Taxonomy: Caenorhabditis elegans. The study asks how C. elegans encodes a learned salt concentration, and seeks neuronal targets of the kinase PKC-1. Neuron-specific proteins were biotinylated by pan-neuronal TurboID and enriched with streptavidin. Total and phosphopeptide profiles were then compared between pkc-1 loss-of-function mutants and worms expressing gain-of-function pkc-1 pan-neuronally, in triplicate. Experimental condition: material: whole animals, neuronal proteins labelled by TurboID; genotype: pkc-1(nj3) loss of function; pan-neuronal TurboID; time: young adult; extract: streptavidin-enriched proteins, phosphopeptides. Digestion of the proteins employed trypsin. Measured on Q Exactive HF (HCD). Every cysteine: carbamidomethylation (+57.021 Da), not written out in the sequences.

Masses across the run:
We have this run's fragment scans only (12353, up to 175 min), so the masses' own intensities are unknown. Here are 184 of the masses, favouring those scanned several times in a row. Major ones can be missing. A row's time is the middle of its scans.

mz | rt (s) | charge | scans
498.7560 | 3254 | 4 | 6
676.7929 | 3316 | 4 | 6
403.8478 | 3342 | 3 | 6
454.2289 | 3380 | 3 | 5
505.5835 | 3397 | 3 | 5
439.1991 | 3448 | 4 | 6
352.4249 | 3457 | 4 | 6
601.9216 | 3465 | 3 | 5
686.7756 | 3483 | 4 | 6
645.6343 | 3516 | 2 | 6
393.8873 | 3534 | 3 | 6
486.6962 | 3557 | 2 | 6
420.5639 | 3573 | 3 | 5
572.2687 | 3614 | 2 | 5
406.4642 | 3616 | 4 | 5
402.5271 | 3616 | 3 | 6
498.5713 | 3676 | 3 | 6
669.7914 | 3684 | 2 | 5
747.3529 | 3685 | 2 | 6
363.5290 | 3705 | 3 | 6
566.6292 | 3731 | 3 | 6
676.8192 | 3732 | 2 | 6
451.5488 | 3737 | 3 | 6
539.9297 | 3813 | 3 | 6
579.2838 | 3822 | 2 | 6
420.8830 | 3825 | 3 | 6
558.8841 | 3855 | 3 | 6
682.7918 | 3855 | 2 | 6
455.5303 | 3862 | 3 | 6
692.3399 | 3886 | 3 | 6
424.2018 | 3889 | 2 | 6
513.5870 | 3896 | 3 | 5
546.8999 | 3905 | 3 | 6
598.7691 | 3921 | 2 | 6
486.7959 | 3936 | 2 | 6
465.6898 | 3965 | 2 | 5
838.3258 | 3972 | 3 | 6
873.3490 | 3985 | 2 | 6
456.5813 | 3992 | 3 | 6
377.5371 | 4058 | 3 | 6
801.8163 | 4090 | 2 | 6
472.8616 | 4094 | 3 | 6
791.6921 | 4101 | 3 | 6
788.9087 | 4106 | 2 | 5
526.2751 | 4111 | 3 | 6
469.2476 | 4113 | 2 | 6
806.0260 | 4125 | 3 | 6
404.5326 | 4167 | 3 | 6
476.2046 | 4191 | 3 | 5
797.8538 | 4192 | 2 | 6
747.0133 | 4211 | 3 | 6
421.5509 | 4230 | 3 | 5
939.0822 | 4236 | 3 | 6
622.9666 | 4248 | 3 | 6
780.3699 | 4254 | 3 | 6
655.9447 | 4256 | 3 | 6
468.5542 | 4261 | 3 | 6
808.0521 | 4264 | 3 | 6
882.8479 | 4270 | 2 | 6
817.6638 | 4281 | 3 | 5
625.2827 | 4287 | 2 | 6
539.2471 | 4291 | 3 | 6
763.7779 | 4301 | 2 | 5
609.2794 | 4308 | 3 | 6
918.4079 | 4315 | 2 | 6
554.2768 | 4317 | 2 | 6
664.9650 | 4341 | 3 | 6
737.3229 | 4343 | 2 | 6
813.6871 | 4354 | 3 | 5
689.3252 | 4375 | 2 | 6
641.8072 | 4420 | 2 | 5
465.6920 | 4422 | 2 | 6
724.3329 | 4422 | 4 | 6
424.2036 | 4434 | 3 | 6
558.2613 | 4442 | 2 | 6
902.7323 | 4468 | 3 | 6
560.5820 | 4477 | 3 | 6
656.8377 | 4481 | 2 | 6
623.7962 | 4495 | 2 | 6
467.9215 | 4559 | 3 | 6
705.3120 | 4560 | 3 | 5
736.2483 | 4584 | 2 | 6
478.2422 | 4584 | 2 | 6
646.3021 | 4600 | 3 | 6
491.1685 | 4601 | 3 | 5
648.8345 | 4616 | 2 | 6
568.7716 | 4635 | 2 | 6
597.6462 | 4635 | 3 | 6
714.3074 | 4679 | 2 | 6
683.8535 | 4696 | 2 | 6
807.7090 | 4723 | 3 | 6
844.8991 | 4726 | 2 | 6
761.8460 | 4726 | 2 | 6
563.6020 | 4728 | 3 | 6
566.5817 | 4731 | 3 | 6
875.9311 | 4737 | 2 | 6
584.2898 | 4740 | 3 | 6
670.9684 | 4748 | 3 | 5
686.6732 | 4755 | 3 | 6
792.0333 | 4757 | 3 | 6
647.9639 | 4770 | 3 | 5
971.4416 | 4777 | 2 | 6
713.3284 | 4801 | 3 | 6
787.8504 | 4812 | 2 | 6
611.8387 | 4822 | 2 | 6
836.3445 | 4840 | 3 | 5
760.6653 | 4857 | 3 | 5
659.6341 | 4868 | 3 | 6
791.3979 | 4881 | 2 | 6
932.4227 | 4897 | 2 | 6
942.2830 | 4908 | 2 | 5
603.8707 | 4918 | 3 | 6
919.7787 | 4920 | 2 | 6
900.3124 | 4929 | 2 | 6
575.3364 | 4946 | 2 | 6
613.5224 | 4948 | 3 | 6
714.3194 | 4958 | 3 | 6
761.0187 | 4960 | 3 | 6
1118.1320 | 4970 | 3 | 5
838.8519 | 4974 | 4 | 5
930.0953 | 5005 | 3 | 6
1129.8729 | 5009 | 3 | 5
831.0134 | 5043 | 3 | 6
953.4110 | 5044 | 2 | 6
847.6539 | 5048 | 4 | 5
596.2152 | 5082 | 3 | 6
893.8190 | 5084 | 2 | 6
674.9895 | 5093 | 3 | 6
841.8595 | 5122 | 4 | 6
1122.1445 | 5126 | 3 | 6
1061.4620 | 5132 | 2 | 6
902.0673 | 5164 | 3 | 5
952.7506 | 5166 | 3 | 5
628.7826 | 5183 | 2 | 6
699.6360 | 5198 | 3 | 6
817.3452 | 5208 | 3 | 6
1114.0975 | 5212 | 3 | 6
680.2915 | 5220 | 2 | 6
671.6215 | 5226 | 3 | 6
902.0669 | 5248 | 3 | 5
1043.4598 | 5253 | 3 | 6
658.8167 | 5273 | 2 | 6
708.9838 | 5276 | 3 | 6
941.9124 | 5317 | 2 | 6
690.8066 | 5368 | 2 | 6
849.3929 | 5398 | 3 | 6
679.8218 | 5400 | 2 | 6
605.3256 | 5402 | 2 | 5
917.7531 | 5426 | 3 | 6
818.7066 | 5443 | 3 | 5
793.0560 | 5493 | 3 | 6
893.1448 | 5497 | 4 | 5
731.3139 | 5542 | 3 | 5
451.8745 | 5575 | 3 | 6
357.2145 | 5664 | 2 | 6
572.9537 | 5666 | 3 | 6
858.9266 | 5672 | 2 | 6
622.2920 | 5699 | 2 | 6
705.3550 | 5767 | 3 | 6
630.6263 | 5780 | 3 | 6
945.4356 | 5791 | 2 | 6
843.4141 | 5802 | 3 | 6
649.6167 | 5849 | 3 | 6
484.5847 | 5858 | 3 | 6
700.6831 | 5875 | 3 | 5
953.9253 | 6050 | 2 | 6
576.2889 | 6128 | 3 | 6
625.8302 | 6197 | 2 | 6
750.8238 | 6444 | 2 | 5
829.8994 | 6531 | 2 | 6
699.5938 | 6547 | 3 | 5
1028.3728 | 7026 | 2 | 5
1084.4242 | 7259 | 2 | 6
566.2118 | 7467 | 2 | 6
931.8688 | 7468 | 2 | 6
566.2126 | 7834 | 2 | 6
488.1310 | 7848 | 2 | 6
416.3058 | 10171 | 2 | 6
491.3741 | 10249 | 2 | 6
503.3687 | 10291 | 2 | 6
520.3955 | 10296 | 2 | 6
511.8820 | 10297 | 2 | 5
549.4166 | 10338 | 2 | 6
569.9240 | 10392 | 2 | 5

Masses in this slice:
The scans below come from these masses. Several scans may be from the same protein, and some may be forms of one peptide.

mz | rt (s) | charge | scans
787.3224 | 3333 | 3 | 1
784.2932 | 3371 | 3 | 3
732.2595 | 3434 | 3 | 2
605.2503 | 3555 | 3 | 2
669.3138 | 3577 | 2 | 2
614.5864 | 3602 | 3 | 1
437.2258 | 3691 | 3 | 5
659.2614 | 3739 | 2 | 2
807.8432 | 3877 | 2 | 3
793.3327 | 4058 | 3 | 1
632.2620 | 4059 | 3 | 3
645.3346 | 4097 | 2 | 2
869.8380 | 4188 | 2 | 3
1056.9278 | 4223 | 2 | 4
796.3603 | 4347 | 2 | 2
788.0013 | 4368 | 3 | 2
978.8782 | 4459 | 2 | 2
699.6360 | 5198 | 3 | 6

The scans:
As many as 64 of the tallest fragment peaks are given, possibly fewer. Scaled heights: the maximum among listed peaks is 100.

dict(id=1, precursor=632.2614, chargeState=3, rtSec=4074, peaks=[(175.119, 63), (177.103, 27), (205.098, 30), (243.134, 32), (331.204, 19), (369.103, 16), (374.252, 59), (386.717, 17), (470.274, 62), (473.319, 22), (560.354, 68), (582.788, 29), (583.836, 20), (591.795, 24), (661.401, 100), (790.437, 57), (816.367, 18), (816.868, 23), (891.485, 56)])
Putative peptide: FGSS[Phospho]DDEGETETSVAKR
Estimated probability: 0.55
Alternatives: FGS[Phospho]SDDEGETETSVAKR (0.40)
The doubt is over which residue is modified.
Source protein: Uncharacterized protein ZC262.2 (ZC262.2, P34594)
Peak labels for the leading candidate:
y1 175.119
y3 374.252
y4 473.319
y5 560.354
y6 661.401
y6(2+) 331.204
y7 790.437
y8 891.485
b2 205.098
y7-H2O(2+) 386.717
a2 177.103

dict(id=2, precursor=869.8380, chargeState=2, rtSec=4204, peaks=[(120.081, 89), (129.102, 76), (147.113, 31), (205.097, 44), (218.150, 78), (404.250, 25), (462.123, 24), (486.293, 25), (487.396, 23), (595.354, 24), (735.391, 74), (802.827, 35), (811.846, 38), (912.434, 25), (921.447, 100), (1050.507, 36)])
Putative peptide: FGSS[Phospho]DDEGETETSVAK
Estimated probability: 0.55
Alternatives: FGS[Phospho]SDDEGETETSVAK (0.35)
The doubt is over which residue is modified.
Source protein: Uncharacterized protein ZC262.2 (ZC262.2, P34594)
Peak labels for the leading candidate:
y1 147.113
y2 218.150
y4 404.250
y7 735.391
y9 921.447
y10 1050.507
b2 205.097
y1-H2O 129.102
imm(F) 120.081

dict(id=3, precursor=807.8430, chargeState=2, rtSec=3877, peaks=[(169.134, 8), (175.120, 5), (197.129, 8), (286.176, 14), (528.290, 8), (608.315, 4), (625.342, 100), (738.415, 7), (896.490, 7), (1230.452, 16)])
Putative peptide: TDS[Phospho]GDYGTLPPQQR
Estimated probability: 0.40
Alternatives: T[Phospho]DSGDYGTLPPQQR (0.30); TDSGDY[Phospho]GTLPPQQR (0.15)
The doubt is over which residue is modified.
Source protein: Transducer of Cdc42-dependent actin assembly protein 1 homolog (toca-1, Q19253)
Peak labels for the leading candidate:
y1 175.120
y4 528.290
y5 625.342
y6 738.415
y8 896.490
y5-NH3 608.315

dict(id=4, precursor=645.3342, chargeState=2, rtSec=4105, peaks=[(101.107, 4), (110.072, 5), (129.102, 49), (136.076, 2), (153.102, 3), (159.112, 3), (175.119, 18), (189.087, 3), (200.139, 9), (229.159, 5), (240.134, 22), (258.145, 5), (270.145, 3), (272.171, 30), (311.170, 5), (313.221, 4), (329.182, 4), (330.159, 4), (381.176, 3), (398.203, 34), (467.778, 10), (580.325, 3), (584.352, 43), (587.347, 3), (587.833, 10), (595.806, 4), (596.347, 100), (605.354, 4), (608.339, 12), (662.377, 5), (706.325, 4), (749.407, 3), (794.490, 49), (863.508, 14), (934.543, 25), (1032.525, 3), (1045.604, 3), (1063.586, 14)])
Putative peptide: KEAS[Phospho]PIPIAQR
Estimated probability: 0.99
Alternatives: none in contention
Source protein: RRM domain-containing protein (rbm-25, H2L2D0)
Peak labels:
y1 175.119
y5 584.352
y7 794.490
y9 1032.525
b2 258.145
b3 329.182
y8-H3PO4 863.508
y9-H3PO4 934.543
y9-H3PO4(2+) 467.778
y10-H3PO4 1063.586
b2-H2O 240.134
b3-H2O 311.170
b4-H3PO4 398.203
b6-H3PO4 608.339
a1 101.107
p-H3PO4(2+) 596.347

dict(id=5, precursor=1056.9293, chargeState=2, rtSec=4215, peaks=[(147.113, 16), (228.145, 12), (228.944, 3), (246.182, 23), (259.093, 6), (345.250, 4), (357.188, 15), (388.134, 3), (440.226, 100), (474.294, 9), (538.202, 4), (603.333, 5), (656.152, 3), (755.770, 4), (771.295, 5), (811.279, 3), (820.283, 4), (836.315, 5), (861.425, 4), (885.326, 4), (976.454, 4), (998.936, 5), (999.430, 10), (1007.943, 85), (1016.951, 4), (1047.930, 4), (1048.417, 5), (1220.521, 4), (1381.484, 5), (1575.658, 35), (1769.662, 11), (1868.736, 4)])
Putative peptide: RAET[Phospho]PEEEDDEEEEVVK
Estimated probability: 0.99
Alternatives: none in contention
Source protein: Chromo domain-containing protein (cec-5, Q19973)
Peak labels:
y1 147.113
y2 246.182
y3 345.250
y4 474.294
y5 603.333
y7 861.425
y8 976.454
y10 1220.521
y13 1575.658
b2 228.145
b3 357.188
b4 538.202
b11 1381.484
b12(2+) 755.770
b13(2+) 820.283
b4-H3PO4 440.226
b13-H3PO4(2+) 771.295
b13-H2O(2+) 811.279
p-H3PO4(2+) 1007.943
p-H2O(2+) 1047.930
p-NH3(2+) 1048.417
internal EE 259.093
internal EEE 388.134

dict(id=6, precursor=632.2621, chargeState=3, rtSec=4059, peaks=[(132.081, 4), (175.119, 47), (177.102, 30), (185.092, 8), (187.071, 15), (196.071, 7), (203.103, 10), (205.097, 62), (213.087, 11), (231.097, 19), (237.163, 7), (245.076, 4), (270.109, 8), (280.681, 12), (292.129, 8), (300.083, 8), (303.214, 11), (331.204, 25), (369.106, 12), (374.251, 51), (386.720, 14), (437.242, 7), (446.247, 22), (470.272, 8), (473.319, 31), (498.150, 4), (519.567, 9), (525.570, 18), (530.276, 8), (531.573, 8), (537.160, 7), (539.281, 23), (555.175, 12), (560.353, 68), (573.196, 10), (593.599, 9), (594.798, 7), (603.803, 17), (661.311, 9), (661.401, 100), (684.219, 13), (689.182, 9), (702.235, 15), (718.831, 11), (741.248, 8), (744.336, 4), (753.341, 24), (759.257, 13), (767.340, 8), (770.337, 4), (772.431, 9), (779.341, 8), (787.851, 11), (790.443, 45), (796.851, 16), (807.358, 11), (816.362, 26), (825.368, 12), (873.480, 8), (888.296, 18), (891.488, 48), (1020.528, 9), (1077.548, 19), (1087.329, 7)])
Putative peptide: FGSS[Phospho]DDEGETETSVAKR
Estimated probability: 0.98
Alternatives: none in contention
Source protein: Uncharacterized protein ZC262.2 (ZC262.2, P34594)
Peak labels:
y1 175.119
y2 303.214
y3 374.251
y4 473.319
y4(2+) 237.163
y5 560.353
y5(2+) 280.681
y6 661.401
y6(2+) 331.204
y7 790.443
y8 891.488
y8(2+) 446.247
y9 1020.528
y10 1077.548
y10(2+) 539.281
y11(2+) 603.803
y12(2+) 661.311
y13(2+) 718.831
b2 205.097
b3 292.129
b6 689.182
y7-H2O 772.431
y7-H2O(2+) 386.720
y8-H2O 873.480
y8-H2O(2+) 437.242
y10-H2O(2+) 530.276
y11-H2O(2+) 594.798
y14-H3PO4(2+) 753.341
y15-H3PO4(2+) 796.851
y16-H3PO4(2+) 825.368
b10-H2O 1087.329
a2 177.102
internal EG 187.071
internal ET-CO 203.103
internal ET-H2O 213.087
internal ET 231.097
internal DE 245.076

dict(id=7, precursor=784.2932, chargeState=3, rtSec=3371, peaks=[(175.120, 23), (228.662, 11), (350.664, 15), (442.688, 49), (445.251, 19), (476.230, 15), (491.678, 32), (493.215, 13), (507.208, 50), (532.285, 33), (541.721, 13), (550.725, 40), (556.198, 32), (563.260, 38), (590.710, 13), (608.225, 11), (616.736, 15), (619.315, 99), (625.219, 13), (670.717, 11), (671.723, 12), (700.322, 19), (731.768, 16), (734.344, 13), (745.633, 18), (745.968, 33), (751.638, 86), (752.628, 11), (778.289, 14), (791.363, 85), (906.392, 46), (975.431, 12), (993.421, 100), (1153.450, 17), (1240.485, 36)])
Putative peptide: RMSTSHS[Phospho]DESCSDGDSSGGGVR
Estimated probability: 0.99
Alternatives: none in contention
Source protein: Protein lin-10 (lin-10, O17583)
Peak labels:
y1 175.120
y5 445.251
y6 532.285
y7 619.315
y8 734.344
y9 791.363
y10 906.392
y11 993.421
y12 1153.450
y13 1240.485
b4 476.230
b5 563.260
b6 700.322
b6(2+) 350.664
b8(2+) 491.678
b9(2+) 556.198
b8-H3PO4(2+) 442.688
b9-H3PO4(2+) 507.208
b10-H3PO4(2+) 550.725
b10-H2O(2+) 590.710
b11-H2O(2+) 670.717
b13-H3PO4(2+) 731.768
p-H3PO4(3+) 751.638
p-H2O(3+) 778.289

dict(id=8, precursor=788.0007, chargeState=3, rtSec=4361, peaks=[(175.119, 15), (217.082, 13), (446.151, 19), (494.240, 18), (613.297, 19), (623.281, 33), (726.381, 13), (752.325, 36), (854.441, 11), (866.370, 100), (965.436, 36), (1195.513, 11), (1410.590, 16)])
Putative peptide: S[Phospho]KSAEQLQSENDVNEETMSR
Estimated probability: 0.50
Alternatives: SKS[Phospho]AEQLQSENDVNEETMSR (0.40)
The doubt is over which residue is modified.
Source protein: SAX-2 (sax-2, Q5UBX5)
Peak labels for the leading candidate:
y1 175.119
y4 494.240
y5 623.281
y6 752.325
y7 866.370
y8 965.436
y12 1410.590
b6-H3PO4 613.297
b7-H3PO4 726.381
b8-H3PO4 854.441
internal SE 217.082
internal SEND 446.151

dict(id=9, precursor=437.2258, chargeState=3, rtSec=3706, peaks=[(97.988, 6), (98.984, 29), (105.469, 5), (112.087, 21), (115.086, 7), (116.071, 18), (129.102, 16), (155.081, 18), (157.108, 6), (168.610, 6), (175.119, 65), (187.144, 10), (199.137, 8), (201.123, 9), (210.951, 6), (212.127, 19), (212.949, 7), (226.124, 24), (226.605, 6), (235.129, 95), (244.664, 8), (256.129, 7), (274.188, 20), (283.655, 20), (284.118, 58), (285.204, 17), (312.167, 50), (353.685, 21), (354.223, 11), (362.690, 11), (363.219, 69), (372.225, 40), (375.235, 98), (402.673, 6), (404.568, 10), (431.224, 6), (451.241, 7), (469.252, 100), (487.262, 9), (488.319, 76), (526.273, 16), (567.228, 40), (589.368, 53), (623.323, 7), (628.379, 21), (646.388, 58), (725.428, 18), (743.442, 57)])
Putative peptide: RKS[Phospho]DPGTLTVR
Estimated probability: 0.99
Alternatives: none in contention
Source protein: SAX-2 (sax-2, Q5UBX5)
Peak labels:
y1 175.119
y2 274.188
y3 375.235
y4 488.319
y4(2+) 244.664
y5 589.368
y6 646.388
y7 743.442
y7(2+) 372.225
b2 285.204
b3(2+) 226.605
b4 567.228
b4(2+) 284.118
y1-H2O 157.108
y6-H2O 628.379
y7-H2O 725.428
y7-H2O(2+) 363.219
b3-H3PO4 354.223
b4-H3PO4 469.252
b4-H3PO4(2+) 235.129
b5-H3PO4(2+) 283.655
b6-H3PO4 623.323
b6-H3PO4(2+) 312.167
b7-H3PO4(2+) 362.690
b7-H2O(2+) 402.673
p-H3PO4(3+) 404.568
p-H2O(3+) 431.224
internal PG 155.081
internal TV 201.123
internal PGT 256.129
imm(R-NH3) 112.087

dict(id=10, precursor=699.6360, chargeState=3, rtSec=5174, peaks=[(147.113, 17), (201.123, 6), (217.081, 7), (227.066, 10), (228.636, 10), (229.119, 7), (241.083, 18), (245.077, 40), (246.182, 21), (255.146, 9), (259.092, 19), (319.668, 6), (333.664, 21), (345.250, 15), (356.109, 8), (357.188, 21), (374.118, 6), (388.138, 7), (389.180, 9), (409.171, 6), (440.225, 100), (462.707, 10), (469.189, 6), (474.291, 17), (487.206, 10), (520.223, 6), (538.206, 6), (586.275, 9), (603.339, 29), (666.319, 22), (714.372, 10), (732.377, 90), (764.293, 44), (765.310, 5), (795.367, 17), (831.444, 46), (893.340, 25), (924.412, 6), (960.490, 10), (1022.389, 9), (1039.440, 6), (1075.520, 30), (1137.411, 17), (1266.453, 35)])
Putative peptide: RAET[Phospho]PEEEDEVEEEVVK
Estimated probability: 0.99
Alternatives: none in contention
Source protein: Chromo domain-containing protein (cec-5, Q19973)
Peak labels:
y1 147.113
y2 246.182
y3 345.250
y4 474.291
y5 603.339
y6 732.377
y7 831.444
y8 960.490
y9 1075.520
b3 357.188
b4 538.206
b6 764.293
b7 893.340
b8 1022.389
b9 1137.411
b10 1266.453
y6-H2O 714.372
b4-H3PO4 440.225
b6-H3PO4 666.319
b6-H3PO4(2+) 333.664
b7-H3PO4 795.367
b8-H3PO4 924.412
b8-H3PO4(2+) 462.707
b9-H3PO4 1039.440
b9-H3PO4(2+) 520.223
internal EV-CO 201.123
internal ED-CO 217.081
internal ED-H2O 227.066
internal EV 229.119
internal EE-H2O 241.083
internal ED 245.077
internal EE 259.092
internal EED-H2O 356.109
internal EED 374.118
internal EEE 388.138
internal EVEE 487.206

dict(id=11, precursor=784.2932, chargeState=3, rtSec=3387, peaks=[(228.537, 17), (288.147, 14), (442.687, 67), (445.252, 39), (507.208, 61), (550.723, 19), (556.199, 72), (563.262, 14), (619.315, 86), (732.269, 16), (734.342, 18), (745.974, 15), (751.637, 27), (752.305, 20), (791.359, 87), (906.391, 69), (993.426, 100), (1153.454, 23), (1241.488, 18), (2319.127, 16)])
The same precursor as scan 7 and at about the same time. Shared peaks include that scan's b9(2+), y5, y7, y8, y9, y10, y11 and y12.
Putative peptide: RMSTSHS[Phospho]DESCSDGDSSGGGVR
Estimated probability: 0.85
Alternatives: RMSTS[Phospho]HSDESCSDGDSSGGGVR (0.10)
The doubt is over which residue is modified.
Source protein: Protein lin-10 (lin-10, O17583)
Peak labels for the leading candidate:
y5 445.252
y7 619.315
y8 734.342
y9 791.359
y10 906.391
y11 993.426
y12 1153.454
b2 288.147
b5 563.262
b9(2+) 556.199
b8-H3PO4(2+) 442.687
b9-H3PO4(2+) 507.208
b10-H3PO4(2+) 550.723
p-H3PO4(3+) 751.637

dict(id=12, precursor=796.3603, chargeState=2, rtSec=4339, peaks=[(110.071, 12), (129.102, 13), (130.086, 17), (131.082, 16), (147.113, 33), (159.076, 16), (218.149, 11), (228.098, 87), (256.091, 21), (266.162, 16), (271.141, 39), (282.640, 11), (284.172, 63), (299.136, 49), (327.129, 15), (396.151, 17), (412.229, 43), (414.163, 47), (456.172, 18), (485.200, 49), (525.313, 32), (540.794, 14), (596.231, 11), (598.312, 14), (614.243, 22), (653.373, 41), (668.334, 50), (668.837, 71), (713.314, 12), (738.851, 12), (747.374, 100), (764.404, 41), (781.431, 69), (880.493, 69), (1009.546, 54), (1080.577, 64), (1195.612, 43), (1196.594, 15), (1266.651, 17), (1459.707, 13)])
Putative peptide: SAS[Phospho]ADAEVQQLQHK
Estimated probability: 0.99
Alternatives: none in contention
Source protein: Chromodomain and Helicase Domain protein (chd-7, O61845)
Peak labels:
y1 147.113
y2 284.172
y3 412.229
y4 525.313
y5 653.373
y6 781.431
y7 880.493
y8 1009.546
y9 1080.577
y9(2+) 540.794
y10 1195.612
y10(2+) 598.312
y11 1266.651
b2 159.076
y1-H2O 129.102
y1-NH3 130.086
y2-H2O 266.162
y6-NH3 764.404
y12-H3PO4(2+) 668.334
b3-H3PO4 228.098
b4-H3PO4 299.136
b5-H3PO4 414.163
b6-H3PO4 485.200
b7-H3PO4 614.243
b8-H3PO4 713.314
a2 131.082
p-H3PO4(2+) 747.374
imm(H) 110.071
y12-H3PO4(2+) isotope 668.837

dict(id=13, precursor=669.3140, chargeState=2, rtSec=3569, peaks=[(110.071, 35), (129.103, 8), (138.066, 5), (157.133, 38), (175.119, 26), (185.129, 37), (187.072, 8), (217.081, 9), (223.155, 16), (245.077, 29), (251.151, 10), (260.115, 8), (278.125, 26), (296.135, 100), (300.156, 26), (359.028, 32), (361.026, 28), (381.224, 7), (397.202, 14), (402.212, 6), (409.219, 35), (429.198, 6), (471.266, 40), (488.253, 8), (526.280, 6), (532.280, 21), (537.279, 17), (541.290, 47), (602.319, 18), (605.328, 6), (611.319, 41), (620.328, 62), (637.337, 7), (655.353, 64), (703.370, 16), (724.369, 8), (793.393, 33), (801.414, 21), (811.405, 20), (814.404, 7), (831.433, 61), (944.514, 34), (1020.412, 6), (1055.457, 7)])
Putative peptide: ASHIQTTVASS[Phospho]R
Estimated probability: 0.35
Alternatives: ASHIQTTVAS[Phospho]SR (0.30); ASHIQT[Phospho]TVASSR (0.25); ASHIQTT[Phospho]VASSR (0.10)
The doubt is over which residue is modified.
Source protein: Intermediate filament protein ifb-2 (ifb-2, Q19286)
Peak labels for the leading candidate:
y1 175.119
b3 296.135
b4 409.219
b5 537.279
y4-H3PO4 402.212
y6-H3PO4 602.319
y7-H3PO4 703.370
y8-H3PO4 831.433
y9-H3PO4 944.514
y10-H3PO4(2+) 541.290
b3-H2O 278.125
a4 381.224
p-H3PO4(2+) 620.328
internal HI-CO 223.155
internal HI 251.151
imm(H) 110.071

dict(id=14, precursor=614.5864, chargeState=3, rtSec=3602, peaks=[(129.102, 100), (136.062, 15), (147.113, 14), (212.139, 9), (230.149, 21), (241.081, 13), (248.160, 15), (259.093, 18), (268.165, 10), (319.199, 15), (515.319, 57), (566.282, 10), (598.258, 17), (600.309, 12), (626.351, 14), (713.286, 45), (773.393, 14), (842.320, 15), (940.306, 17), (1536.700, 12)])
Putative peptide: RAAS[Phospho]DDDEEEEPVATK
Estimated probability: 0.99
Alternatives: none in contention
Source protein: Chromo domain-containing protein (cec-5, Q19973)
Peak labels:
y1 147.113
y2 248.160
y3 319.199
y5 515.319
y7 773.393
b8 940.306
y1-H2O 129.102
y2-H2O 230.149
y6-H2O 626.351
b6-H3PO4 598.258
b7-H3PO4 713.286
b8-H3PO4 842.320
internal EE-H2O 241.081
internal EE 259.093
internal PVA 268.165

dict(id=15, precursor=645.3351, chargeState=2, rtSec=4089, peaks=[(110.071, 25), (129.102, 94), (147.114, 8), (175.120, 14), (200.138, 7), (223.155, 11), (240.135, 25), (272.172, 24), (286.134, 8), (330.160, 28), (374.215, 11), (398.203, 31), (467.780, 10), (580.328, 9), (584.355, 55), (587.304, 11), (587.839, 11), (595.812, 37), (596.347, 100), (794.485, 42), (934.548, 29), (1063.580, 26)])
The same precursor as scan 4 and at about the same time. Recurring here: that scan's y1, y5 and y7.
Putative peptide: KEAS[Phospho]PIPIAQR
Estimated probability: 0.99
Alternatives: none in contention
Source protein: RRM domain-containing protein (rbm-25, H2L2D0)
Peak labels:
y1 175.120
y3 374.215
y5 584.355
y7 794.485
y9-H3PO4 934.548
y9-H3PO4(2+) 467.780
y10-H3PO4 1063.580
b2-H2O 240.135
b4-H3PO4 398.203
p-H3PO4(2+) 596.347

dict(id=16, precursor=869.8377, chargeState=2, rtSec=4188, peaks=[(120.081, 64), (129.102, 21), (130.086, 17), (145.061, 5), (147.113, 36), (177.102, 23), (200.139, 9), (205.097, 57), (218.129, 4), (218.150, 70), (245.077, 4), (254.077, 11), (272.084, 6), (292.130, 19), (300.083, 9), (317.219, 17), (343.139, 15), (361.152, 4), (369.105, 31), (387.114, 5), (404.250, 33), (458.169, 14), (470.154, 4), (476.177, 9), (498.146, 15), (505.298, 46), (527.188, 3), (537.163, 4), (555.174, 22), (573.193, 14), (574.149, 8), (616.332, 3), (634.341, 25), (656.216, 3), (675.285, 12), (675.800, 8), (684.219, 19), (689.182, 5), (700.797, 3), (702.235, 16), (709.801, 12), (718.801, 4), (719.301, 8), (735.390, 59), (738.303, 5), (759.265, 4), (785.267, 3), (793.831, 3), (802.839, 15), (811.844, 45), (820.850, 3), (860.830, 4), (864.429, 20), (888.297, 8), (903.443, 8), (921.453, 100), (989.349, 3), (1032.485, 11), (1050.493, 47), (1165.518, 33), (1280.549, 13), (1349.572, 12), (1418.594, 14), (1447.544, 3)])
Compared with scan 6, this peptide measures about 156.10 Da lighter. Shared peaks include that scan's b2, b3 and b6. Shifted by that mass: that scan's y2 to 147.113 (y1 here), y3 to 218.150 (y2 here), y4 to 317.219 (y3 here), y5 to 404.250 (y4 here), y6 to 505.298 (y5 here).
Putative peptide: FGSS[Phospho]DDEGETETSVAK
Estimated probability: 0.99
Alternatives: none in contention
Source protein: Uncharacterized protein ZC262.2 (ZC262.2, P34594)
Peak labels:
y1 147.113
y2 218.150
y3 317.219
y4 404.250
y5 505.298
y6 634.341
y7 735.390
y8 864.429
y9 921.453
y10 1050.493
y11 1165.518
y12 1280.549
y13 1447.544
b2 205.097
b3 292.130
b5 574.149
b6 689.182
y1-H2O 129.102
y1-NH3 130.086
y2-H2O 200.139
y6-H2O 616.332
y9-H2O 903.443
y10-H2O 1032.485
y13-H3PO4 1349.572
y13-H3PO4(2+) 675.285
y14-H3PO4(2+) 718.801
b4-H3PO4 361.152
b5-H3PO4 476.177
a2 177.102
p-H3PO4(2+) 820.850
p-H2O(2+) 860.830
internal GS 145.061
internal DE 245.077
imm(F) 120.081

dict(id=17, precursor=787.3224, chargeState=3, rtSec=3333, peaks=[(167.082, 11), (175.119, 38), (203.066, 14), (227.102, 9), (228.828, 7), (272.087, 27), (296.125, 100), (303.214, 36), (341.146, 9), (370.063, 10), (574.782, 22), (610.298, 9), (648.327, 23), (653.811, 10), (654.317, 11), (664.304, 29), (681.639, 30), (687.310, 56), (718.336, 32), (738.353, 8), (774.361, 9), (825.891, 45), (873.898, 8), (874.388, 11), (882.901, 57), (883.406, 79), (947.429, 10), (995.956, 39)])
Putative peptide: SDS[Phospho]PENSQESAGGEEKSEEKR
Estimated probability: 0.98
Alternatives: none in contention
Source protein: Protein lin-10 (lin-10, O17583)
Peak labels:
y1 175.119
y2 303.214
y5 648.327
y10(2+) 574.782
y11(2+) 610.298
y12(2+) 653.811
y13(2+) 718.336
y15(2+) 825.891
y16(2+) 882.901
y17(2+) 947.429
y18(2+) 995.956
y18(3+) 664.304
b2 203.066
b3 370.063
y16-H2O(2+) 873.898
y16-NH3(2+) 874.388
b3-H3PO4 272.087
internal PE 227.102
internal PEN 341.146
y12(2+) isotope 654.317
y16(2+) isotope 883.406

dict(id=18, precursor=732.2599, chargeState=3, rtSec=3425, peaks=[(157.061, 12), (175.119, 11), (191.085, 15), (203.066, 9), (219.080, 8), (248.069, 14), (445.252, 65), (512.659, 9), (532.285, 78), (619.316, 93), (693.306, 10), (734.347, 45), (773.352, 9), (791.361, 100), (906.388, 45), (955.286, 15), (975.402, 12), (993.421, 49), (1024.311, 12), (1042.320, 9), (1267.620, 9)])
Putative peptide: MSTS[Phospho]HSDESCSDGDSSGGGVR
Estimated probability: 0.35
Alternatives: MSTSHS[Phospho]DESCSDGDSSGGGVR (0.35); MST[Phospho]SHSDESCSDGDSSGGGVR (0.20); MS[Phospho]TSHSDESCSDGDSSGGGVR (0.10)
The doubt is over which residue is modified.
Source protein: Protein lin-10 (lin-10, O17583)
Peak labels for the leading candidate:
y1 175.119
y5 445.252
y6 532.285
y7 619.316
y8 734.347
y9 791.361
y10 906.388
y11 993.421
b2 219.080
b8 955.286
b9 1042.320
y9-H2O 773.352
y11-H2O 975.402
b9-H2O 1024.311
b9-H2O(2+) 512.659
a2 191.085
internal SD 203.066
internal SC 248.069

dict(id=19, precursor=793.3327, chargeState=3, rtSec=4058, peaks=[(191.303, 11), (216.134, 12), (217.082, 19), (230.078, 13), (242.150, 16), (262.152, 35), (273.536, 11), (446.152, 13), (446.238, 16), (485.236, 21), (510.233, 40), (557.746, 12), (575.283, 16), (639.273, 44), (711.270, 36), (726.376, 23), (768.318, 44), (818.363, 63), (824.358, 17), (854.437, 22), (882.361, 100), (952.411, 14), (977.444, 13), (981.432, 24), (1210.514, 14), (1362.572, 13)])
Putative peptide: SKS[Phospho]AEQLQSENDVNEETM[Oxidation]SR
Estimated probability: 0.98
Alternatives: none in contention
Source protein: SAX-2 (sax-2, Q5UBX5)
Peak labels:
y2 262.152
y4 510.233
y5 639.273
y6 768.318
y7 882.361
y8 981.432
b2 216.134
b6 711.270
b7 824.358
b8 952.411
y4-CH4SO 446.238
y7-CH4SO 818.363
y12-CH4SO 1362.572
b5-H3PO4 485.236
b7-H3PO4 726.376
b8-H3PO4 854.437
internal SE 217.082
internal ND 230.078
internal QL 242.150
internal SEND 446.152

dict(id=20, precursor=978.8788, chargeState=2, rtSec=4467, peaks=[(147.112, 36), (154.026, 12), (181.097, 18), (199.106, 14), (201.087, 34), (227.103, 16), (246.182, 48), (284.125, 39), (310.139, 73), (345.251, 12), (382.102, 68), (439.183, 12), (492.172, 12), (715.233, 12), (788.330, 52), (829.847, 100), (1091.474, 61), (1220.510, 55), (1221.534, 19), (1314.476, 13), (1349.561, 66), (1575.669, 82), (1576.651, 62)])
Against scan 5, the neutral mass is about 156.10 Da lighter. The peaks in common include scan 5's y1, y2, y3, y10 and y13. Moved by the same mass: scan 5's b3 to 201.087 (b2 here), b4 to 382.102 (b3 here).
Putative peptide: AET[Phospho]PEEEDDEEEEVVK
Estimated probability: 0.99
Alternatives: none in contention
Source protein: Chromo domain-containing protein (cec-5, Q19973)
Peak labels:
y1 147.112
y2 246.182
y3 345.251
y9 1091.474
y10 1220.510
y11 1349.561
y13 1575.669
y13(2+) 788.330
b2 201.087
b3 382.102
y14-H3PO4(2+) 829.847
b3-H3PO4 284.125
internal PE-CO 199.106
internal PE 227.103

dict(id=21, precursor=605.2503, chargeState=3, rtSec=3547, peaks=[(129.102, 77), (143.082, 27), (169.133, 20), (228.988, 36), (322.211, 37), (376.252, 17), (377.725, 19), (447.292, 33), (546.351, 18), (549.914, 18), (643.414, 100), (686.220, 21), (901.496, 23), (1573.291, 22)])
Putative peptide: AAS[Phospho]DDDEEEEPVATKK
Estimated probability: 0.90
Alternatives: none in contention
Source protein: Chromo domain-containing protein (cec-5, Q19973)
Peak labels:
y3 376.252
y4 447.292
y6 643.414
y6(2+) 322.211
y8 901.496
b2 143.082
y1-H2O 129.102
y7-H2O(2+) 377.725
b7-H3PO4 686.220

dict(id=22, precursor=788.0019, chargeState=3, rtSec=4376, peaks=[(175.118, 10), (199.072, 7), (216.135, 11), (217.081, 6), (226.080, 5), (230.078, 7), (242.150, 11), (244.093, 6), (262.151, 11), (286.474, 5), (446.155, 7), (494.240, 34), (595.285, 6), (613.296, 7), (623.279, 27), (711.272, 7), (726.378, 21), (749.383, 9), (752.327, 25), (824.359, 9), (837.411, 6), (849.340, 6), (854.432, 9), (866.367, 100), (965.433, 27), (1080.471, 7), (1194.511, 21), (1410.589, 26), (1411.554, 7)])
Against scan 19, the neutral mass is about 15.99 Da lighter. Shared peaks include scan 19's b2, b6, b7 and y2. Moved by the same mass: scan 19's y4 to 494.240, y5 to 623.279, y6 to 752.327, y7 to 866.367, y8 to 965.433.
Putative peptide: SKS[Phospho]AEQLQSENDVNEETMSR
Estimated probability: 0.95
Alternatives: none in contention
Source protein: SAX-2 (sax-2, Q5UBX5)
Peak labels:
y1 175.118
y2 262.151
y4 494.240
y5 623.279
y6 752.327
y7 866.367
y8 965.433
y9 1080.471
y10 1194.511
y12 1410.589
b2 216.135
b6 711.272
b7 824.359
y7-NH3 849.340
b6-H3PO4 613.296
b7-H3PO4 726.378
b8-H3PO4 854.432
internal SE-H2O 199.072
internal SE 217.081
internal ND 230.078
internal QL 242.150
internal EN 244.093
internal SEND 446.155

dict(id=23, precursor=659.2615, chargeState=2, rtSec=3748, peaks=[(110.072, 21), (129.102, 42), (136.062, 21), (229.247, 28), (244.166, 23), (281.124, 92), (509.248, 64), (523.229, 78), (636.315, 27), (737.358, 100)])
Putative peptide: SDS[Phospho]PNTISTCR
Estimated probability: 0.80
Alternatives: S[Phospho]DSPNTISTCR (0.05)
The doubt is over which residue is modified.
Source protein: Fibronectin type-III domain-containing protein (C53A5.13, O62118)
Peak labels for the leading candidate:
y4 523.229
y5 636.315
y6 737.358
y9-H3PO4(2+) 509.248

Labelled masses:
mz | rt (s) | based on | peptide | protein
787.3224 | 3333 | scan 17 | SDS[Phospho]PENSQESAGGEEKSEEKR | lin-10
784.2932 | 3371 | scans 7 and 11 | RMSTSHS[Phospho]DESCSDGDSSGGGVR | lin-10
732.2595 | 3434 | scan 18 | MSTS[Phospho]HSDESCSDGDSSGGGVR (site uncertain) | lin-10
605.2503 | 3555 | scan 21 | AAS[Phospho]DDDEEEEPVATKK | cec-5
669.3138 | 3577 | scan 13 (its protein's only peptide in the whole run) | ASHIQTTVASS[Phospho]R (site uncertain) | ifb-2 (rests on one peptide)
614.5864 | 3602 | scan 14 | RAAS[Phospho]DDDEEEEPVATK | cec-5
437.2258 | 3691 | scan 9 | RKS[Phospho]DPGTLTVR | sax-2
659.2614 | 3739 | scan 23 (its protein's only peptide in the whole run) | SDS[Phospho]PNTISTCR (site uncertain) | C53A5.13 (rests on one peptide)
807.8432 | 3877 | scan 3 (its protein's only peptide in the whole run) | TDS[Phospho]GDYGTLPPQQR (site uncertain) | toca-1 (rests on one peptide)
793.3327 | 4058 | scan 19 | SKS[Phospho]AEQLQSENDVNEETM[Oxidation]SR | sax-2
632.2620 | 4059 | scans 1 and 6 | FGSS[Phospho]DDEGETETSVAKR | ZC262.2
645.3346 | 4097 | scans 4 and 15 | KEAS[Phospho]PIPIAQR | rbm-25
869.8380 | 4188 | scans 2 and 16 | FGSS[Phospho]DDEGETETSVAK | ZC262.2
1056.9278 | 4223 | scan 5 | RAET[Phospho]PEEEDDEEEEVVK | cec-5
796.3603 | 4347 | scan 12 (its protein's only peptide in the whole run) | SAS[Phospho]ADAEVQQLQHK | chd-7 (rests on one peptide)
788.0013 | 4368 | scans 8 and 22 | SKS[Phospho]AEQLQSENDVNEETMSR | sax-2
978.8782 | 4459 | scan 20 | AET[Phospho]PEEEDDEEEEVVK | cec-5
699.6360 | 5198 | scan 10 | RAET[Phospho]PEEEDEVEEEVVK | cec-5

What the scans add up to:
- Scans 1, 2, 6 and 16: 2 peptides of Uncharacterized protein ZC262.2 (ZC262.2, P34594). These scans cover residues 7-23 of its 233 residues.
- Scans 5, 10, 14, 20 and 21: 5 peptides of Chromo domain-containing protein (cec-5, Q19973). These scans cover residues 223-239, 245-261 and 271-287 of its 374 residues.
- Scans 7, 11, 17 and 18: 3 peptides of Protein lin-10 (lin-10, O17583). These scans cover residues 199-219 and 705-726 of its 982 residues.
- Scans 8, 9, 19 and 22: 2 peptides of SAX-2 (sax-2, Q5UBX5). These scans cover residues 13-23 and 1951-1970 of its 2914 residues.